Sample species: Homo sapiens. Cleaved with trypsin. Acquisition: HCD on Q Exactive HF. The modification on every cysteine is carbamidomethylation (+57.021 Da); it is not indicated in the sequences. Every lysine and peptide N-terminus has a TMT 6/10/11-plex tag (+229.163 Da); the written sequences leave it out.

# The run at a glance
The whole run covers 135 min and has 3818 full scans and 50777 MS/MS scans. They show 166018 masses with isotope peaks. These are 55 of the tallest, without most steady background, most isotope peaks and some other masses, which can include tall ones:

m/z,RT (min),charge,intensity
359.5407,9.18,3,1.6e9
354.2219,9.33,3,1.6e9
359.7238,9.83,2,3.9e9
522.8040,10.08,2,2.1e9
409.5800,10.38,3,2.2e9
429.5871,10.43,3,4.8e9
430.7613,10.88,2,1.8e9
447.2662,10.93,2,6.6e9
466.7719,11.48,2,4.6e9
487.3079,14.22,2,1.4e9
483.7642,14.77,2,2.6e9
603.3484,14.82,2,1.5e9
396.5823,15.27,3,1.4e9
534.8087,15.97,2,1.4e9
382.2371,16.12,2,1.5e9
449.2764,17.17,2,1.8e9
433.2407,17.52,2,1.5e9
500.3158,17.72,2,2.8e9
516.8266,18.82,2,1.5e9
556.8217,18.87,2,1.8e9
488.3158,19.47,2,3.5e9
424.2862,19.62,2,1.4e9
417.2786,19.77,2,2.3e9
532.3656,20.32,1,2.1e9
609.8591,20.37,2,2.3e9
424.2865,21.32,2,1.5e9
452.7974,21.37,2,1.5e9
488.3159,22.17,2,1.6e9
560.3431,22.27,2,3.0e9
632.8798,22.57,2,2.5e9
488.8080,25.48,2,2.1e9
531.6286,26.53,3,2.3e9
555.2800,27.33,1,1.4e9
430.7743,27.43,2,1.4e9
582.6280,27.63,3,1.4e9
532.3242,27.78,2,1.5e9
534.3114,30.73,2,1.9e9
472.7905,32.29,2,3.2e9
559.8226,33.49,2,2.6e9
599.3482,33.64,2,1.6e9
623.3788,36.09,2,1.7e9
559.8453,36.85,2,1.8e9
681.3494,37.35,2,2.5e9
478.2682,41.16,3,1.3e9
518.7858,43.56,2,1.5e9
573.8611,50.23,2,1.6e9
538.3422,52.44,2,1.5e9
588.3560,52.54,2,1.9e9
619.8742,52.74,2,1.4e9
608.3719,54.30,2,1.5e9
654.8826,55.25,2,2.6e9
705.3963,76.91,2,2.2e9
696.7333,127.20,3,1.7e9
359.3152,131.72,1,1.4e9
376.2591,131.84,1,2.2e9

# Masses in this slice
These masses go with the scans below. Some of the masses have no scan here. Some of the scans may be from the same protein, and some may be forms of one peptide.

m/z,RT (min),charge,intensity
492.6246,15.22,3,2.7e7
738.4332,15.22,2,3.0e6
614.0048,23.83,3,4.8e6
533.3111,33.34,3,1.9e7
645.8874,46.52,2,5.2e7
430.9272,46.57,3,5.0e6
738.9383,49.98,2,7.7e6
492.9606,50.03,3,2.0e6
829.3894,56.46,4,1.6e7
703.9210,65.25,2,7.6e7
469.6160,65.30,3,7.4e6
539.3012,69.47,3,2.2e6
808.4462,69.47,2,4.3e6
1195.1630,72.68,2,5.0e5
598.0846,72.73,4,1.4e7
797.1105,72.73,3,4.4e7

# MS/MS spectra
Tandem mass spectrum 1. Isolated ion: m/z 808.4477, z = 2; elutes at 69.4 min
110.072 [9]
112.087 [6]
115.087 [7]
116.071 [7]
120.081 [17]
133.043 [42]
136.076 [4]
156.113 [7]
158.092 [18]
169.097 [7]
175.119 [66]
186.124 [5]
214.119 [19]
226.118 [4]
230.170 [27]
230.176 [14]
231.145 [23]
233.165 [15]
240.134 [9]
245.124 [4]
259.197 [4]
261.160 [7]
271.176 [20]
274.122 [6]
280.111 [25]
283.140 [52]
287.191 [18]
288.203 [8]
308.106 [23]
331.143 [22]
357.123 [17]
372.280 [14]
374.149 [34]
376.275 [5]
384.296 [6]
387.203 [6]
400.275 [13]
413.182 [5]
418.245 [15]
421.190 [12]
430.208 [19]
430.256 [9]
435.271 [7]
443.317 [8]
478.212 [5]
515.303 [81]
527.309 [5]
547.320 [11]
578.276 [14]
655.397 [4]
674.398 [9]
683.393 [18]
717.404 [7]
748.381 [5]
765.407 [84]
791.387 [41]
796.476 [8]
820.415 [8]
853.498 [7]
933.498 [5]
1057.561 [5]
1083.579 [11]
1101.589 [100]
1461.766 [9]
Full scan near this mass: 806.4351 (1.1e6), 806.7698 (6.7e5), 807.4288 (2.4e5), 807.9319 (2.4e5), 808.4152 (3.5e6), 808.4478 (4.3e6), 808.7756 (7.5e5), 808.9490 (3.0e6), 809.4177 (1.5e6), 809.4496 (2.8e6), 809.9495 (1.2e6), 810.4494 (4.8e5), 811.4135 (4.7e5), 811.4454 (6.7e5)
Assigned peaks: 175.119 = y1; 547.320 = y5; 820.415 = y8; 933.498 = y9; 1101.589 = y11; 287.191 = b1; 400.275 = b2; 515.303 = b3; 683.393 = b5; 796.476 = b6; 853.498 = b7; 158.092 = y1-NH3; 245.124 = y2-NH3; 1083.579 = y11-H2O; 259.197 = a1; 372.280 = a2; 655.397 = a5; 112.087 = imm R-NH3; 230.170 = whole tag
Best candidate: GLDPALGSETLASR
Estimated confidence: confident
Could also be: none close
Protein: Small kinetochore-associated protein (KNSTRN, Q9Y448)

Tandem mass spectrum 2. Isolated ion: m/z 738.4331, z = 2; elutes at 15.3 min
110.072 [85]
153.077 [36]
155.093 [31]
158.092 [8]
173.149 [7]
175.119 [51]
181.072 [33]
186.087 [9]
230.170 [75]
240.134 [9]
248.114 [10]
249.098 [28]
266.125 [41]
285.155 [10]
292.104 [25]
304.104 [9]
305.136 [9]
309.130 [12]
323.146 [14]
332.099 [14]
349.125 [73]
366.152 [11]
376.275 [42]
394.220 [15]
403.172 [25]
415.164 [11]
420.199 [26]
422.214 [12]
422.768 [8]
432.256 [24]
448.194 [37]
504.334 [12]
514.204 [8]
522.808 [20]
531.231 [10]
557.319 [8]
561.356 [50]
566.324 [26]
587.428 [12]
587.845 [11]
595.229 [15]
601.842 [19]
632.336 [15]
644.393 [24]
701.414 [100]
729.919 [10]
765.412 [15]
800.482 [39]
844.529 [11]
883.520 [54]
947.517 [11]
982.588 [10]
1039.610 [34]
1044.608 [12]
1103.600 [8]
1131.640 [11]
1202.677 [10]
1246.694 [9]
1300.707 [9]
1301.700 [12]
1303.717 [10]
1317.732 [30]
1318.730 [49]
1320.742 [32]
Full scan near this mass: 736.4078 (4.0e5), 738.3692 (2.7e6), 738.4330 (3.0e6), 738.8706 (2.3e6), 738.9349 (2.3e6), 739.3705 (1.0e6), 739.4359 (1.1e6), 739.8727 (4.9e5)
Assigned peaks: 175.119 = y1; 432.256 = y4; 632.336 = y6; 587.428 = b1; 844.529 = b3; 1044.608 = b5; 522.808 = b5++; 1131.640 = b6; 566.324 = b6++; 1202.677 = b7; 601.842 = b7++; 158.092 = y1-NH3; 557.319 = b6-H2O++; 729.919 = precursor-NH3++; 230.170 = whole tag
Best candidate: KQEAESAVR
Estimated confidence: confident
Could also be: none close
Protein: DnaJ homolog subfamily C member 11 (DNAJC11, Q9NVH1)

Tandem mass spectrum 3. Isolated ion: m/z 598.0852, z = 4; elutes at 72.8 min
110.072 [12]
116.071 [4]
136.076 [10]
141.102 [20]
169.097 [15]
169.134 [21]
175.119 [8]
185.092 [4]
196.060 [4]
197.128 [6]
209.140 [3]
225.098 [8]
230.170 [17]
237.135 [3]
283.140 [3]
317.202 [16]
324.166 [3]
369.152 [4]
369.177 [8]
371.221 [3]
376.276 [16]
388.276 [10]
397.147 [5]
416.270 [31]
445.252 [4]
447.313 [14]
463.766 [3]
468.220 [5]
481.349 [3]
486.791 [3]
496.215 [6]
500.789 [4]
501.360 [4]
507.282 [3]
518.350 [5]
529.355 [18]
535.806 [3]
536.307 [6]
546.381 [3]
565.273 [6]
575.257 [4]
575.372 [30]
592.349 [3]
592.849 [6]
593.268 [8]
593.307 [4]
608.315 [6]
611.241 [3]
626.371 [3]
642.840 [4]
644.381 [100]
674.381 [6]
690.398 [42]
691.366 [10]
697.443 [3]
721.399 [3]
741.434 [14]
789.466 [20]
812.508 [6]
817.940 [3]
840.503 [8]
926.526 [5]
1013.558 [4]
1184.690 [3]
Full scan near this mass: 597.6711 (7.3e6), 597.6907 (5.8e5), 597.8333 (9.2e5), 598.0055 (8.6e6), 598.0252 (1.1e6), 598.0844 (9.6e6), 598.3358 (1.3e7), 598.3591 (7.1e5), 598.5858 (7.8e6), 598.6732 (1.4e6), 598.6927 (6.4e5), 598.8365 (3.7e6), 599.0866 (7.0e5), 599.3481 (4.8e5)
Assigned peaks: 376.276 = y1; 447.313 = y2; 518.350 = y3; 575.372 = y4; 690.398 = y5; 789.466 = y6; 926.526 = y7; 463.766 = y7++; 1013.558 = y8; 507.282 = y8++; 593.307 = y10++; 642.840 = y11++; 691.366 = y12++; 317.202 = b1; 416.270 = b2; 529.355 = b3; 644.381 = b4; 741.434 = b5; 840.503 = b6; 626.371 = b4-H2O; 388.276 = a2; 501.360 = a3; 812.508 = a6; 141.102 = int(PA-CO); 169.097 = int(PA); 169.134 = int(PV-CO); 197.128 = int(PV); 209.140 = int(HV-CO); 225.098 = int(SH); 237.135 = int(HV); 324.166 = int(SHV); 369.177 = int(PVGD); 397.147 = int(GDSH); 593.268 = int(PVGDSH); 110.072 = imm H; 230.170 = whole tag
Best candidate: SVIDPVPAPVGDSHVDGAAK
Estimated confidence: confident
Could also be: none close
Protein: Serine/threonine-protein kinase PAK 2 (PAK2, Q13177)

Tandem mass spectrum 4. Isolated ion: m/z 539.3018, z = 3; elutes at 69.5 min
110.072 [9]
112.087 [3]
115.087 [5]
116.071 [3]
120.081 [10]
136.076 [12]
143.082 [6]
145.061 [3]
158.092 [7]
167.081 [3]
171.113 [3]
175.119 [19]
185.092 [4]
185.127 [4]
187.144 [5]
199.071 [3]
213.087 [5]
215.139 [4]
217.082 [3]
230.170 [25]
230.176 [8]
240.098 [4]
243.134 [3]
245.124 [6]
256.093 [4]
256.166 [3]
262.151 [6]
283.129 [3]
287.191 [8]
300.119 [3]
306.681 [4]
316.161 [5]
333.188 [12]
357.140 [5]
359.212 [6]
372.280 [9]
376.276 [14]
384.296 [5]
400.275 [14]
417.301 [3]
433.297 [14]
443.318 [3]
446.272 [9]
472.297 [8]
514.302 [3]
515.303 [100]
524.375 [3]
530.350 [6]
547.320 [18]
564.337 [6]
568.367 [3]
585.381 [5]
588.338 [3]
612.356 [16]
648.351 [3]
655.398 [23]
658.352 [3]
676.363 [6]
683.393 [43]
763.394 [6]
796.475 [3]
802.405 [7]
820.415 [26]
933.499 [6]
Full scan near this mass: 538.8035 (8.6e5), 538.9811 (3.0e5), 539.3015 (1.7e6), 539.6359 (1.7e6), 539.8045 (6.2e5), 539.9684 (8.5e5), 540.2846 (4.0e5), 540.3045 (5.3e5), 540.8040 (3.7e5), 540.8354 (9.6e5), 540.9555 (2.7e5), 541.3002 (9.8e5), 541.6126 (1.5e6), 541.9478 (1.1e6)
Same neutral mass as scan 1, in a different charge state and at about the same time. The peaks in common include scan 1's b2, b3, b5, b6, y1, y5, y8 and y9.
Assigned peaks: 175.119 = y1; 262.151 = y2; 333.188 = y3; 446.272 = y4; 547.320 = y5; 676.363 = y6; 763.394 = y7; 820.415 = y8; 933.499 = y9; 287.191 = b1; 400.275 = b2; 515.303 = b3; 612.356 = b4; 683.393 = b5; 796.475 = b6; 158.092 = y1-NH3; 245.124 = y2-NH3; 316.161 = y3-NH3; 658.352 = y6-H2O; 802.405 = y8-H2O; 372.280 = a2; 655.398 = a5; 145.061 = int(GS); 171.113 = int(LG); 185.092 = int(DP-CO); 185.127 = int(AL); 187.144 = int(TL-CO); 199.071 = int(SE-H2O); 213.087 = int(DP); 215.139 = int(TL); 217.082 = int(SE); 112.087 = imm R-NH3; 230.170 = whole tag
Best candidate: GLDPALGSETLASR
Estimated confidence: confident
Could also be: none close
Protein: Small kinetochore-associated protein (KNSTRN, Q9Y448)

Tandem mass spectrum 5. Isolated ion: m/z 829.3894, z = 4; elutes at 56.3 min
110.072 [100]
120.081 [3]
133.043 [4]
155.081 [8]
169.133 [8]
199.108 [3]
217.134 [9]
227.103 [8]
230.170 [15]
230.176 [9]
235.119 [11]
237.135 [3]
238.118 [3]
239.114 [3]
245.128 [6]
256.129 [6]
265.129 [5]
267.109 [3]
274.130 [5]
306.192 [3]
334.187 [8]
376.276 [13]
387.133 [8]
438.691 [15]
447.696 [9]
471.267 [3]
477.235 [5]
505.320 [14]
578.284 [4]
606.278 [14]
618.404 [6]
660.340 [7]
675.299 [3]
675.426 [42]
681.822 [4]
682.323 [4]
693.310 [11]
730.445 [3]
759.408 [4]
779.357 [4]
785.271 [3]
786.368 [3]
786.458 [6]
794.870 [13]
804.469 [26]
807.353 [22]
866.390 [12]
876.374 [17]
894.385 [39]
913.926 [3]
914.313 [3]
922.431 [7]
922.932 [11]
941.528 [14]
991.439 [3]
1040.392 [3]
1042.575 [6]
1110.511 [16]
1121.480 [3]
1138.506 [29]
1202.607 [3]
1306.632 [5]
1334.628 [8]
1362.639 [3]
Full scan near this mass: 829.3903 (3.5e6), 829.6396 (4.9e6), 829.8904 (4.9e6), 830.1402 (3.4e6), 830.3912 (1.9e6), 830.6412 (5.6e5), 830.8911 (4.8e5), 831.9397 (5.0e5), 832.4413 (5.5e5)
Assigned peaks: 376.276 = y1; 505.320 = y2; 618.404 = y3; 675.426 = y4; 804.469 = y5; 941.528 = y6; 471.267 = y6++; 1042.575 = y7; 1202.607 = y8; 1362.639 = y9; 681.822 = y9++; 794.870 = y11++; 922.431 = y14++; 477.235 = b2; 606.278 = b3; 693.310 = b4; 807.353 = b5; 894.385 = b6; 991.439 = b7; 1138.506 = b8; 1334.628 = b10; 786.458 = y5-H2O; 913.926 = y14-NH3++; 675.299 = b4-H2O; 876.374 = b6-H2O; 1121.480 = b8-NH3; 578.284 = a3; 779.357 = a5; 866.390 = a6; 1110.511 = a8; 1306.632 = a10; 155.081 = int(PG); 199.108 = int(TP); 217.134 = int(PF-CO); 227.103 = int(PE); 235.119 = int(HP); 237.135 = int(VH); 238.118 = int(PGT-H2O); 239.114 = int(TH); 245.128 = int(PF); 256.129 = int(PGT); 267.109 = int(HE); 334.187 = int(PVH); 387.133 = int(PEC); 785.271 = int(PECCTH); 110.072 = imm H; 120.081 = imm F; 133.043 = imm C(cam); 230.170 = whole tag; 682.323 = y9++ isotope; 922.932 = y14++ isotope
Best candidate: SCESNSPFPVHPGTPECCTHEGLEK
Estimated confidence: confident
Could also be: none close
Protein: Vitamin D-binding protein (GC, Q3MHN5, Bos taurus), a common contaminant

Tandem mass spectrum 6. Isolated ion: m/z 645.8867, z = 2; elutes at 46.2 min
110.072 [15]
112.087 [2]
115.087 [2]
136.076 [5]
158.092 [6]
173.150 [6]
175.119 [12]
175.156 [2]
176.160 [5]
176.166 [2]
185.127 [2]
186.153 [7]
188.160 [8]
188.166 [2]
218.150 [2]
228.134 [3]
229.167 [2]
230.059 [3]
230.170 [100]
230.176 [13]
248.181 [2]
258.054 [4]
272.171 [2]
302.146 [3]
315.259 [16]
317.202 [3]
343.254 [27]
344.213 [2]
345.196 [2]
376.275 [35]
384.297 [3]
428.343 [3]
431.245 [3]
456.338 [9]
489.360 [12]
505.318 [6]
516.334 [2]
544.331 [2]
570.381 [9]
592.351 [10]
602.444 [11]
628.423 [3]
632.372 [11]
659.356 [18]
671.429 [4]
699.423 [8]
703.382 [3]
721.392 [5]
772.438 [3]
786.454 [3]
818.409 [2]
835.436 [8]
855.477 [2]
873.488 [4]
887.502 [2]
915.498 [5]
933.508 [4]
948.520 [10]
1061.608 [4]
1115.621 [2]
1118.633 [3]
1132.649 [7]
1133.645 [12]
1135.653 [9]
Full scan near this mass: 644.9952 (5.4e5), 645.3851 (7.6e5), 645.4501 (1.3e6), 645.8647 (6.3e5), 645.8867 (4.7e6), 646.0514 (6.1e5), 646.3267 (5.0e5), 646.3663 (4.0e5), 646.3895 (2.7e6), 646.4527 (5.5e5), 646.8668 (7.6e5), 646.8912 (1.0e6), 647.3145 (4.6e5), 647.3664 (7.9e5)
Assigned peaks: 376.275 = y1; 505.318 = y2; 592.351 = y3; 721.392 = y4; 835.436 = y5; 948.520 = y6; 343.254 = b1; 456.338 = b2; 570.381 = b3; 699.423 = b4; 786.454 = b5; 915.498 = b6; 703.382 = y4-H2O; 818.409 = y5-NH3; 315.259 = a1; 428.343 = a2; 671.429 = a4; 887.502 = a6; 230.170 = whole tag
Best candidate: LLNESEK
Estimated confidence: confident
Could also be: none close
Protein: Small kinetochore-associated protein (KNSTRN, Q9Y448) (or a close relative)

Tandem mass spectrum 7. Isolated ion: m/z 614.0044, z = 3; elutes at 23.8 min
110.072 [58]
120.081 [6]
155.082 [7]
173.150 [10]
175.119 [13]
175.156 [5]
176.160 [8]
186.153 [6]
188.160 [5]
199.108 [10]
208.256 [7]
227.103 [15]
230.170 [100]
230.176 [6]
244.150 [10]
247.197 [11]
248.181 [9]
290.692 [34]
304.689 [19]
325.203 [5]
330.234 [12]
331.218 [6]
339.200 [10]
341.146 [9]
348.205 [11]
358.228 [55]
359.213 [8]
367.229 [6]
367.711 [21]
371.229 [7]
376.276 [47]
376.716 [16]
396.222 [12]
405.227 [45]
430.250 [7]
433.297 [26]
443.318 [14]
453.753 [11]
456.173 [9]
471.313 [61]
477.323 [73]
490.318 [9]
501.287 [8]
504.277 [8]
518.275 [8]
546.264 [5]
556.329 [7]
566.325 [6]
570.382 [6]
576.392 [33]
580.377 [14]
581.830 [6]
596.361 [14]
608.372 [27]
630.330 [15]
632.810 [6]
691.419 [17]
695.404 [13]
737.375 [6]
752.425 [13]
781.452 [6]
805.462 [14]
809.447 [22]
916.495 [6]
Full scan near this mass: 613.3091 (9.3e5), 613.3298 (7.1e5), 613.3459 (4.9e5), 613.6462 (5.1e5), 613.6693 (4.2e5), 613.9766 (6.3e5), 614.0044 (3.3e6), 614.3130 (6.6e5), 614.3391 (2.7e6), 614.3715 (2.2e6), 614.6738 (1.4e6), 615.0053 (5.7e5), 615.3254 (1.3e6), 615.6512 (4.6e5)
Assigned peaks: 376.276 = y1; 477.323 = y2; 576.392 = y3; 691.419 = y4; 805.462 = y5; 358.228 = b1; 471.313 = b2; 608.372 = b3; 304.689 = b3++; 695.404 = b4; 348.205 = b4++; 752.425 = b5; 376.716 = b5++; 809.447 = b6; 405.227 = b6++; 453.753 = b7++; 518.275 = b8++; 632.810 = b10++; 916.495 = y6-H2O; 339.200 = b4-H2O++; 367.711 = b5-H2O++; 396.222 = b6-H2O++; 330.234 = a1; 443.318 = a2; 580.377 = a3; 781.452 = a6; 155.082 = int(GP); 199.108 = int(PE-CO); 227.103 = int(PE); 341.146 = int(PEN); 456.173 = int(PEND); 110.072 = imm H; 230.170 = whole tag
Best candidate: QLHSGGPENDVTK
Estimated confidence: confident
Could also be: none close
Protein: Small kinetochore-associated protein (KNSTRN, Q9Y448)

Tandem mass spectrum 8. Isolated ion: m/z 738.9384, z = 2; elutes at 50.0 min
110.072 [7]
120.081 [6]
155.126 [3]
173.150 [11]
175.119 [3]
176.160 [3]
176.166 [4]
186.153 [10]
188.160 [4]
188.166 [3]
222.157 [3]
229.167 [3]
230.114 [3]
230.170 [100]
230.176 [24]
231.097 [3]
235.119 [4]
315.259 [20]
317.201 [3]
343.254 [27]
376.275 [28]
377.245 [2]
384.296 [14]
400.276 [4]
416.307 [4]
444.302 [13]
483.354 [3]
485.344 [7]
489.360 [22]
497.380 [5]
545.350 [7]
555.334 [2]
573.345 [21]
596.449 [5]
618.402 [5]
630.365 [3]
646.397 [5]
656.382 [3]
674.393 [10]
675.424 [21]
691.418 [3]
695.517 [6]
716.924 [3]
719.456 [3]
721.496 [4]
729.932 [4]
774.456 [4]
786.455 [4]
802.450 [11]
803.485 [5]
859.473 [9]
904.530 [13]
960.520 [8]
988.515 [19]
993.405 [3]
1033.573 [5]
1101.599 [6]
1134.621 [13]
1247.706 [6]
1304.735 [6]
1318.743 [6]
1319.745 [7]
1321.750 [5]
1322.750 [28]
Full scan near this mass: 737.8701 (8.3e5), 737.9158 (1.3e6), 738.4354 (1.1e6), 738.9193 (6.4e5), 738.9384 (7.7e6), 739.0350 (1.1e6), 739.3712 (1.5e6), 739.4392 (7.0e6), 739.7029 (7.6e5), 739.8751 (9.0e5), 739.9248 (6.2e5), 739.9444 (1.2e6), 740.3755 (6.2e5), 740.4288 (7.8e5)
Assigned peaks: 376.275 = y1; 489.360 = y2; 618.402 = y3; 675.424 = y4; 803.485 = y5; 904.530 = y6; 1033.573 = y7; 1134.621 = y8; 343.254 = b1; 444.302 = b2; 573.345 = b3; 674.393 = b4; 802.450 = b5; 859.473 = b6; 988.515 = b7; 1101.599 = b8; 786.455 = y5-NH3; 555.334 = b3-H2O; 656.382 = b4-H2O; 315.259 = a1; 416.307 = a2; 545.350 = a3; 646.397 = a4; 774.456 = a5; 960.520 = a7; 729.932 = precursor-H2O++; 230.114 = int(TQ); 231.097 = int(TE); 230.170 = whole tag
Best candidate: LTETQGELK
Estimated confidence: confident
Could also be: none close
Protein: Small kinetochore-associated protein (KNSTRN, Q9Y448)

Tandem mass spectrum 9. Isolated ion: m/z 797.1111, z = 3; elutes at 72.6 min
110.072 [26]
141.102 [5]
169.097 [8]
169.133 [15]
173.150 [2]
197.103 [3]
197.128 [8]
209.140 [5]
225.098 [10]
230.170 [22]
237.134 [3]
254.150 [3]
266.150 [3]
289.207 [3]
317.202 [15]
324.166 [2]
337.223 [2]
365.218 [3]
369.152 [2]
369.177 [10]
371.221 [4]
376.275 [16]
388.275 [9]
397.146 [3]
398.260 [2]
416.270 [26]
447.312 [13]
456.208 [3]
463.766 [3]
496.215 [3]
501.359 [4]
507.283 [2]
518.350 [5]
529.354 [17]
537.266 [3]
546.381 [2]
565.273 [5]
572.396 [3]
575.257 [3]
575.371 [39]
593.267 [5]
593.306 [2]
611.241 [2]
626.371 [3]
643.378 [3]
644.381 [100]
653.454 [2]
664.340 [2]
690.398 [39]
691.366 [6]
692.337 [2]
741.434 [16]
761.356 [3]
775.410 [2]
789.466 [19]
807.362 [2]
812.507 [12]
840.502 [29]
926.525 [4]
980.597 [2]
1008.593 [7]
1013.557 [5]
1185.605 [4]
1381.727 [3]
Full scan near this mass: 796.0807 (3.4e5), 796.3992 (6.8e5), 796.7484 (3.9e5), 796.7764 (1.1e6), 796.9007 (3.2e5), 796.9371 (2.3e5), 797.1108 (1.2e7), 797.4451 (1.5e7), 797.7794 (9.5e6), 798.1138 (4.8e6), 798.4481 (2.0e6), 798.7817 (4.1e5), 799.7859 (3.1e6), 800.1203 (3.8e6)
Same neutral mass as scan 3, at another charge and at about the same time. Shared peaks include that scan's y5, y6, y7, y7++, y8, y8++, y10++ and y12++.
Assigned peaks: 376.275 = y1; 447.312 = y2; 518.350 = y3; 575.371 = y4; 690.398 = y5; 789.466 = y6; 926.525 = y7; 463.766 = y7++; 1013.557 = y8; 507.283 = y8++; 1185.605 = y10; 593.306 = y10++; 1381.727 = y12; 691.366 = y12++; 775.410 = y14++; 317.202 = b1; 416.270 = b2; 529.354 = b3; 644.381 = b4; 741.434 = b5; 840.502 = b6; 1008.593 = b8; 398.260 = b2-H2O; 626.371 = b4-H2O; 289.207 = a1; 388.275 = a2; 501.359 = a3; 812.507 = a6; 980.597 = a8; 141.102 = int(PA-CO); 169.097 = int(PA); 169.133 = int(PV-CO); 197.103 = int(SH-CO); 197.128 = int(PV); 209.140 = int(HV-CO); 225.098 = int(SH); 237.134 = int(HV); 254.150 = int(PVG); 266.150 = int(PAP); 324.166 = int(SHV); 365.218 = int(PVPA); 369.177 = int(PVGD); 397.146 = int(GDSH); 456.208 = int(PVGDS); 537.266 = int(PAPVGD); 593.267 = int(PVGDSH); 110.072 = imm H; 230.170 = whole tag
Best candidate: SVIDPVPAPVGDSHVDGAAK
Estimated confidence: confident
Could also be: none close
Protein: Serine/threonine-protein kinase PAK 2 (PAK2, Q13177)

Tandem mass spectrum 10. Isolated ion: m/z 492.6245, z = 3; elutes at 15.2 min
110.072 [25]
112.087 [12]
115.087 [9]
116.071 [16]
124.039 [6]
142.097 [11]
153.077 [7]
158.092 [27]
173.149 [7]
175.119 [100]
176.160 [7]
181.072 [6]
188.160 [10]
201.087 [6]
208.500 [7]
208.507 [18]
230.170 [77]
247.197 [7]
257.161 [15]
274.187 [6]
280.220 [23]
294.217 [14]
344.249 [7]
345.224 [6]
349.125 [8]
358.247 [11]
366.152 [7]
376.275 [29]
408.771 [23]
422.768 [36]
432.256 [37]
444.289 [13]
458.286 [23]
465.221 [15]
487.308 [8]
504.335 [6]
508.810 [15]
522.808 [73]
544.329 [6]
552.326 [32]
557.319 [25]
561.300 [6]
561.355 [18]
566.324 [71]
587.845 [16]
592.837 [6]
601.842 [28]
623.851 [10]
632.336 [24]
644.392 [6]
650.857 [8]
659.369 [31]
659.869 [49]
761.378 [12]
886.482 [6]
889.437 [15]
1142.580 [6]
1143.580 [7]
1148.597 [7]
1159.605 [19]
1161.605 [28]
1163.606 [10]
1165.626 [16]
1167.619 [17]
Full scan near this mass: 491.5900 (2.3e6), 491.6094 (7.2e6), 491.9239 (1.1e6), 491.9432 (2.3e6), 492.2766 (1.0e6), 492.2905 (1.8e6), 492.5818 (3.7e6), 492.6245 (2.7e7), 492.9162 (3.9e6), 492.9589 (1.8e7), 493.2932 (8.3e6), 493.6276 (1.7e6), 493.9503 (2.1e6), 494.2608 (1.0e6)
The same neutral mass as scan 2, at another charge and at about the same time. Recurring here: scan 2's b5++, b6++, b7++, y1, y4 and y6.
Assigned peaks: 175.119 = y1; 274.187 = y2; 345.224 = y3; 432.256 = y4; 561.300 = y5; 632.336 = y6; 761.378 = y7; 889.437 = y8; 294.217 = b1++; 358.247 = b2++; 422.768 = b3++; 458.286 = b4++; 522.808 = b5++; 566.324 = b6++; 601.842 = b7++; 158.092 = y1-NH3; 257.161 = y2-NH3; 557.319 = b6-H2O++; 592.837 = b7-H2O++; 201.087 = int(EA); 112.087 = imm R-NH3; 230.170 = whole tag
Best candidate: KQEAESAVR
Estimated confidence: confident
Could also be: none close
Protein: DnaJ homolog subfamily C member 11 (DNAJC11, Q9NVH1)

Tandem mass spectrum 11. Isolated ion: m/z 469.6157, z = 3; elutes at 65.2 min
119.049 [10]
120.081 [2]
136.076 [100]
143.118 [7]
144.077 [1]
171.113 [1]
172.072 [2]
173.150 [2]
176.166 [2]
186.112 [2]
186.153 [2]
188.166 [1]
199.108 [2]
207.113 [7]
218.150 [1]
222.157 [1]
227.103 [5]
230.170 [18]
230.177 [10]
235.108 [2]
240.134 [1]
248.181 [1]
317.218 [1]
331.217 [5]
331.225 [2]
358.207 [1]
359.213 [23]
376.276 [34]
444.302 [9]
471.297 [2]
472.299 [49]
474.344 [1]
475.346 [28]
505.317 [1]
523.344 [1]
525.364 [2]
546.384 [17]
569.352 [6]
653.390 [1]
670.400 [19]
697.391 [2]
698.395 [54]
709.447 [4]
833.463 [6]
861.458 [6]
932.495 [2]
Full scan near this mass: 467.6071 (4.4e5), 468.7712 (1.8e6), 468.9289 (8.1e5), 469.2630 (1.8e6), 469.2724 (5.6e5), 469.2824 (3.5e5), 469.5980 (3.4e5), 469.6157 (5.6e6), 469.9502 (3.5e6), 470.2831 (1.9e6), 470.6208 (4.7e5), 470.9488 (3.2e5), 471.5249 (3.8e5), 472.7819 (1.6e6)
Assigned peaks: 376.276 = y1; 475.346 = y2; 546.384 = y3; 709.447 = y4; 359.213 = b1; 472.299 = b2; 569.352 = b3; 698.395 = b4; 861.458 = b5; 932.495 = b6; 331.217 = a1; 444.302 = a2; 670.400 = a4; 833.463 = a5; 143.118 = int(AV-CO); 171.113 = int(AV); 199.108 = int(PE-CO); 207.113 = int(YA-CO); 227.103 = int(PE); 235.108 = int(YA); 136.076 = imm Y; 230.170 = whole tag
Best candidate: ELPEYAVK
Estimated confidence: confident
Could also be: none close
Protein: Vitamin D-binding protein (GC, Q3MHN5, Bos taurus), a common contaminant

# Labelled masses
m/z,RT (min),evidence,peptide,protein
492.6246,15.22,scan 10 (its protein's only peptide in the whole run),KQEAESAVR,DNAJC11 (rests on one peptide)
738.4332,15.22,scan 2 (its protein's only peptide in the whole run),KQEAESAVR,DNAJC11 (rests on one peptide)
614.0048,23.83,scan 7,QLHSGGPENDVTK,KNSTRN
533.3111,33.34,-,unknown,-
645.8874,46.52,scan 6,LLNESEK,KNSTRN (or a close relative)
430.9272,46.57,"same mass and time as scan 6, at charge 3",LLNESEK,KNSTRN (or a close relative)
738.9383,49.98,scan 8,LTETQGELK,KNSTRN
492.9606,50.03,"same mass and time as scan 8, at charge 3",LTETQGELK,KNSTRN
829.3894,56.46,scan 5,SCESNSPFPVHPGTPECCTHEGLEK,"GC of Bos taurus, a contaminant"
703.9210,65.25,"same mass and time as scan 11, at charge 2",ELPEYAVK,"GC of Bos taurus, a contaminant"
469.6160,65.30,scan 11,ELPEYAVK,"GC of Bos taurus, a contaminant"
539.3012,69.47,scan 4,GLDPALGSETLASR,KNSTRN
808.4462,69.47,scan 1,GLDPALGSETLASR,KNSTRN
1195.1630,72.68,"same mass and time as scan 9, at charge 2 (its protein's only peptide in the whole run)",SVIDPVPAPVGDSHVDGAAK,PAK2 (rests on one peptide)
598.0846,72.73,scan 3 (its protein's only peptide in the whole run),SVIDPVPAPVGDSHVDGAAK,PAK2 (rests on one peptide)
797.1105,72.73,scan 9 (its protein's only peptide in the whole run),SVIDPVPAPVGDSHVDGAAK,PAK2 (rests on one peptide)

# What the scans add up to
- Scans 1, 4, 6, 7 and 8: 4 peptides of Small kinetochore-associated protein (KNSTRN, Q9Y448). These scans cover residues 54-60, 125-137, 193-201 and 225-238 of its 316 residues. 1 of the peptides could also come from a close relative.
- Scans 5 and 11: 2 peptides of Vitamin D-binding protein (GC, Q3MHN5, Bos taurus), a common contaminant. These scans cover residues 95-119 and 276-283 of its 474 residues.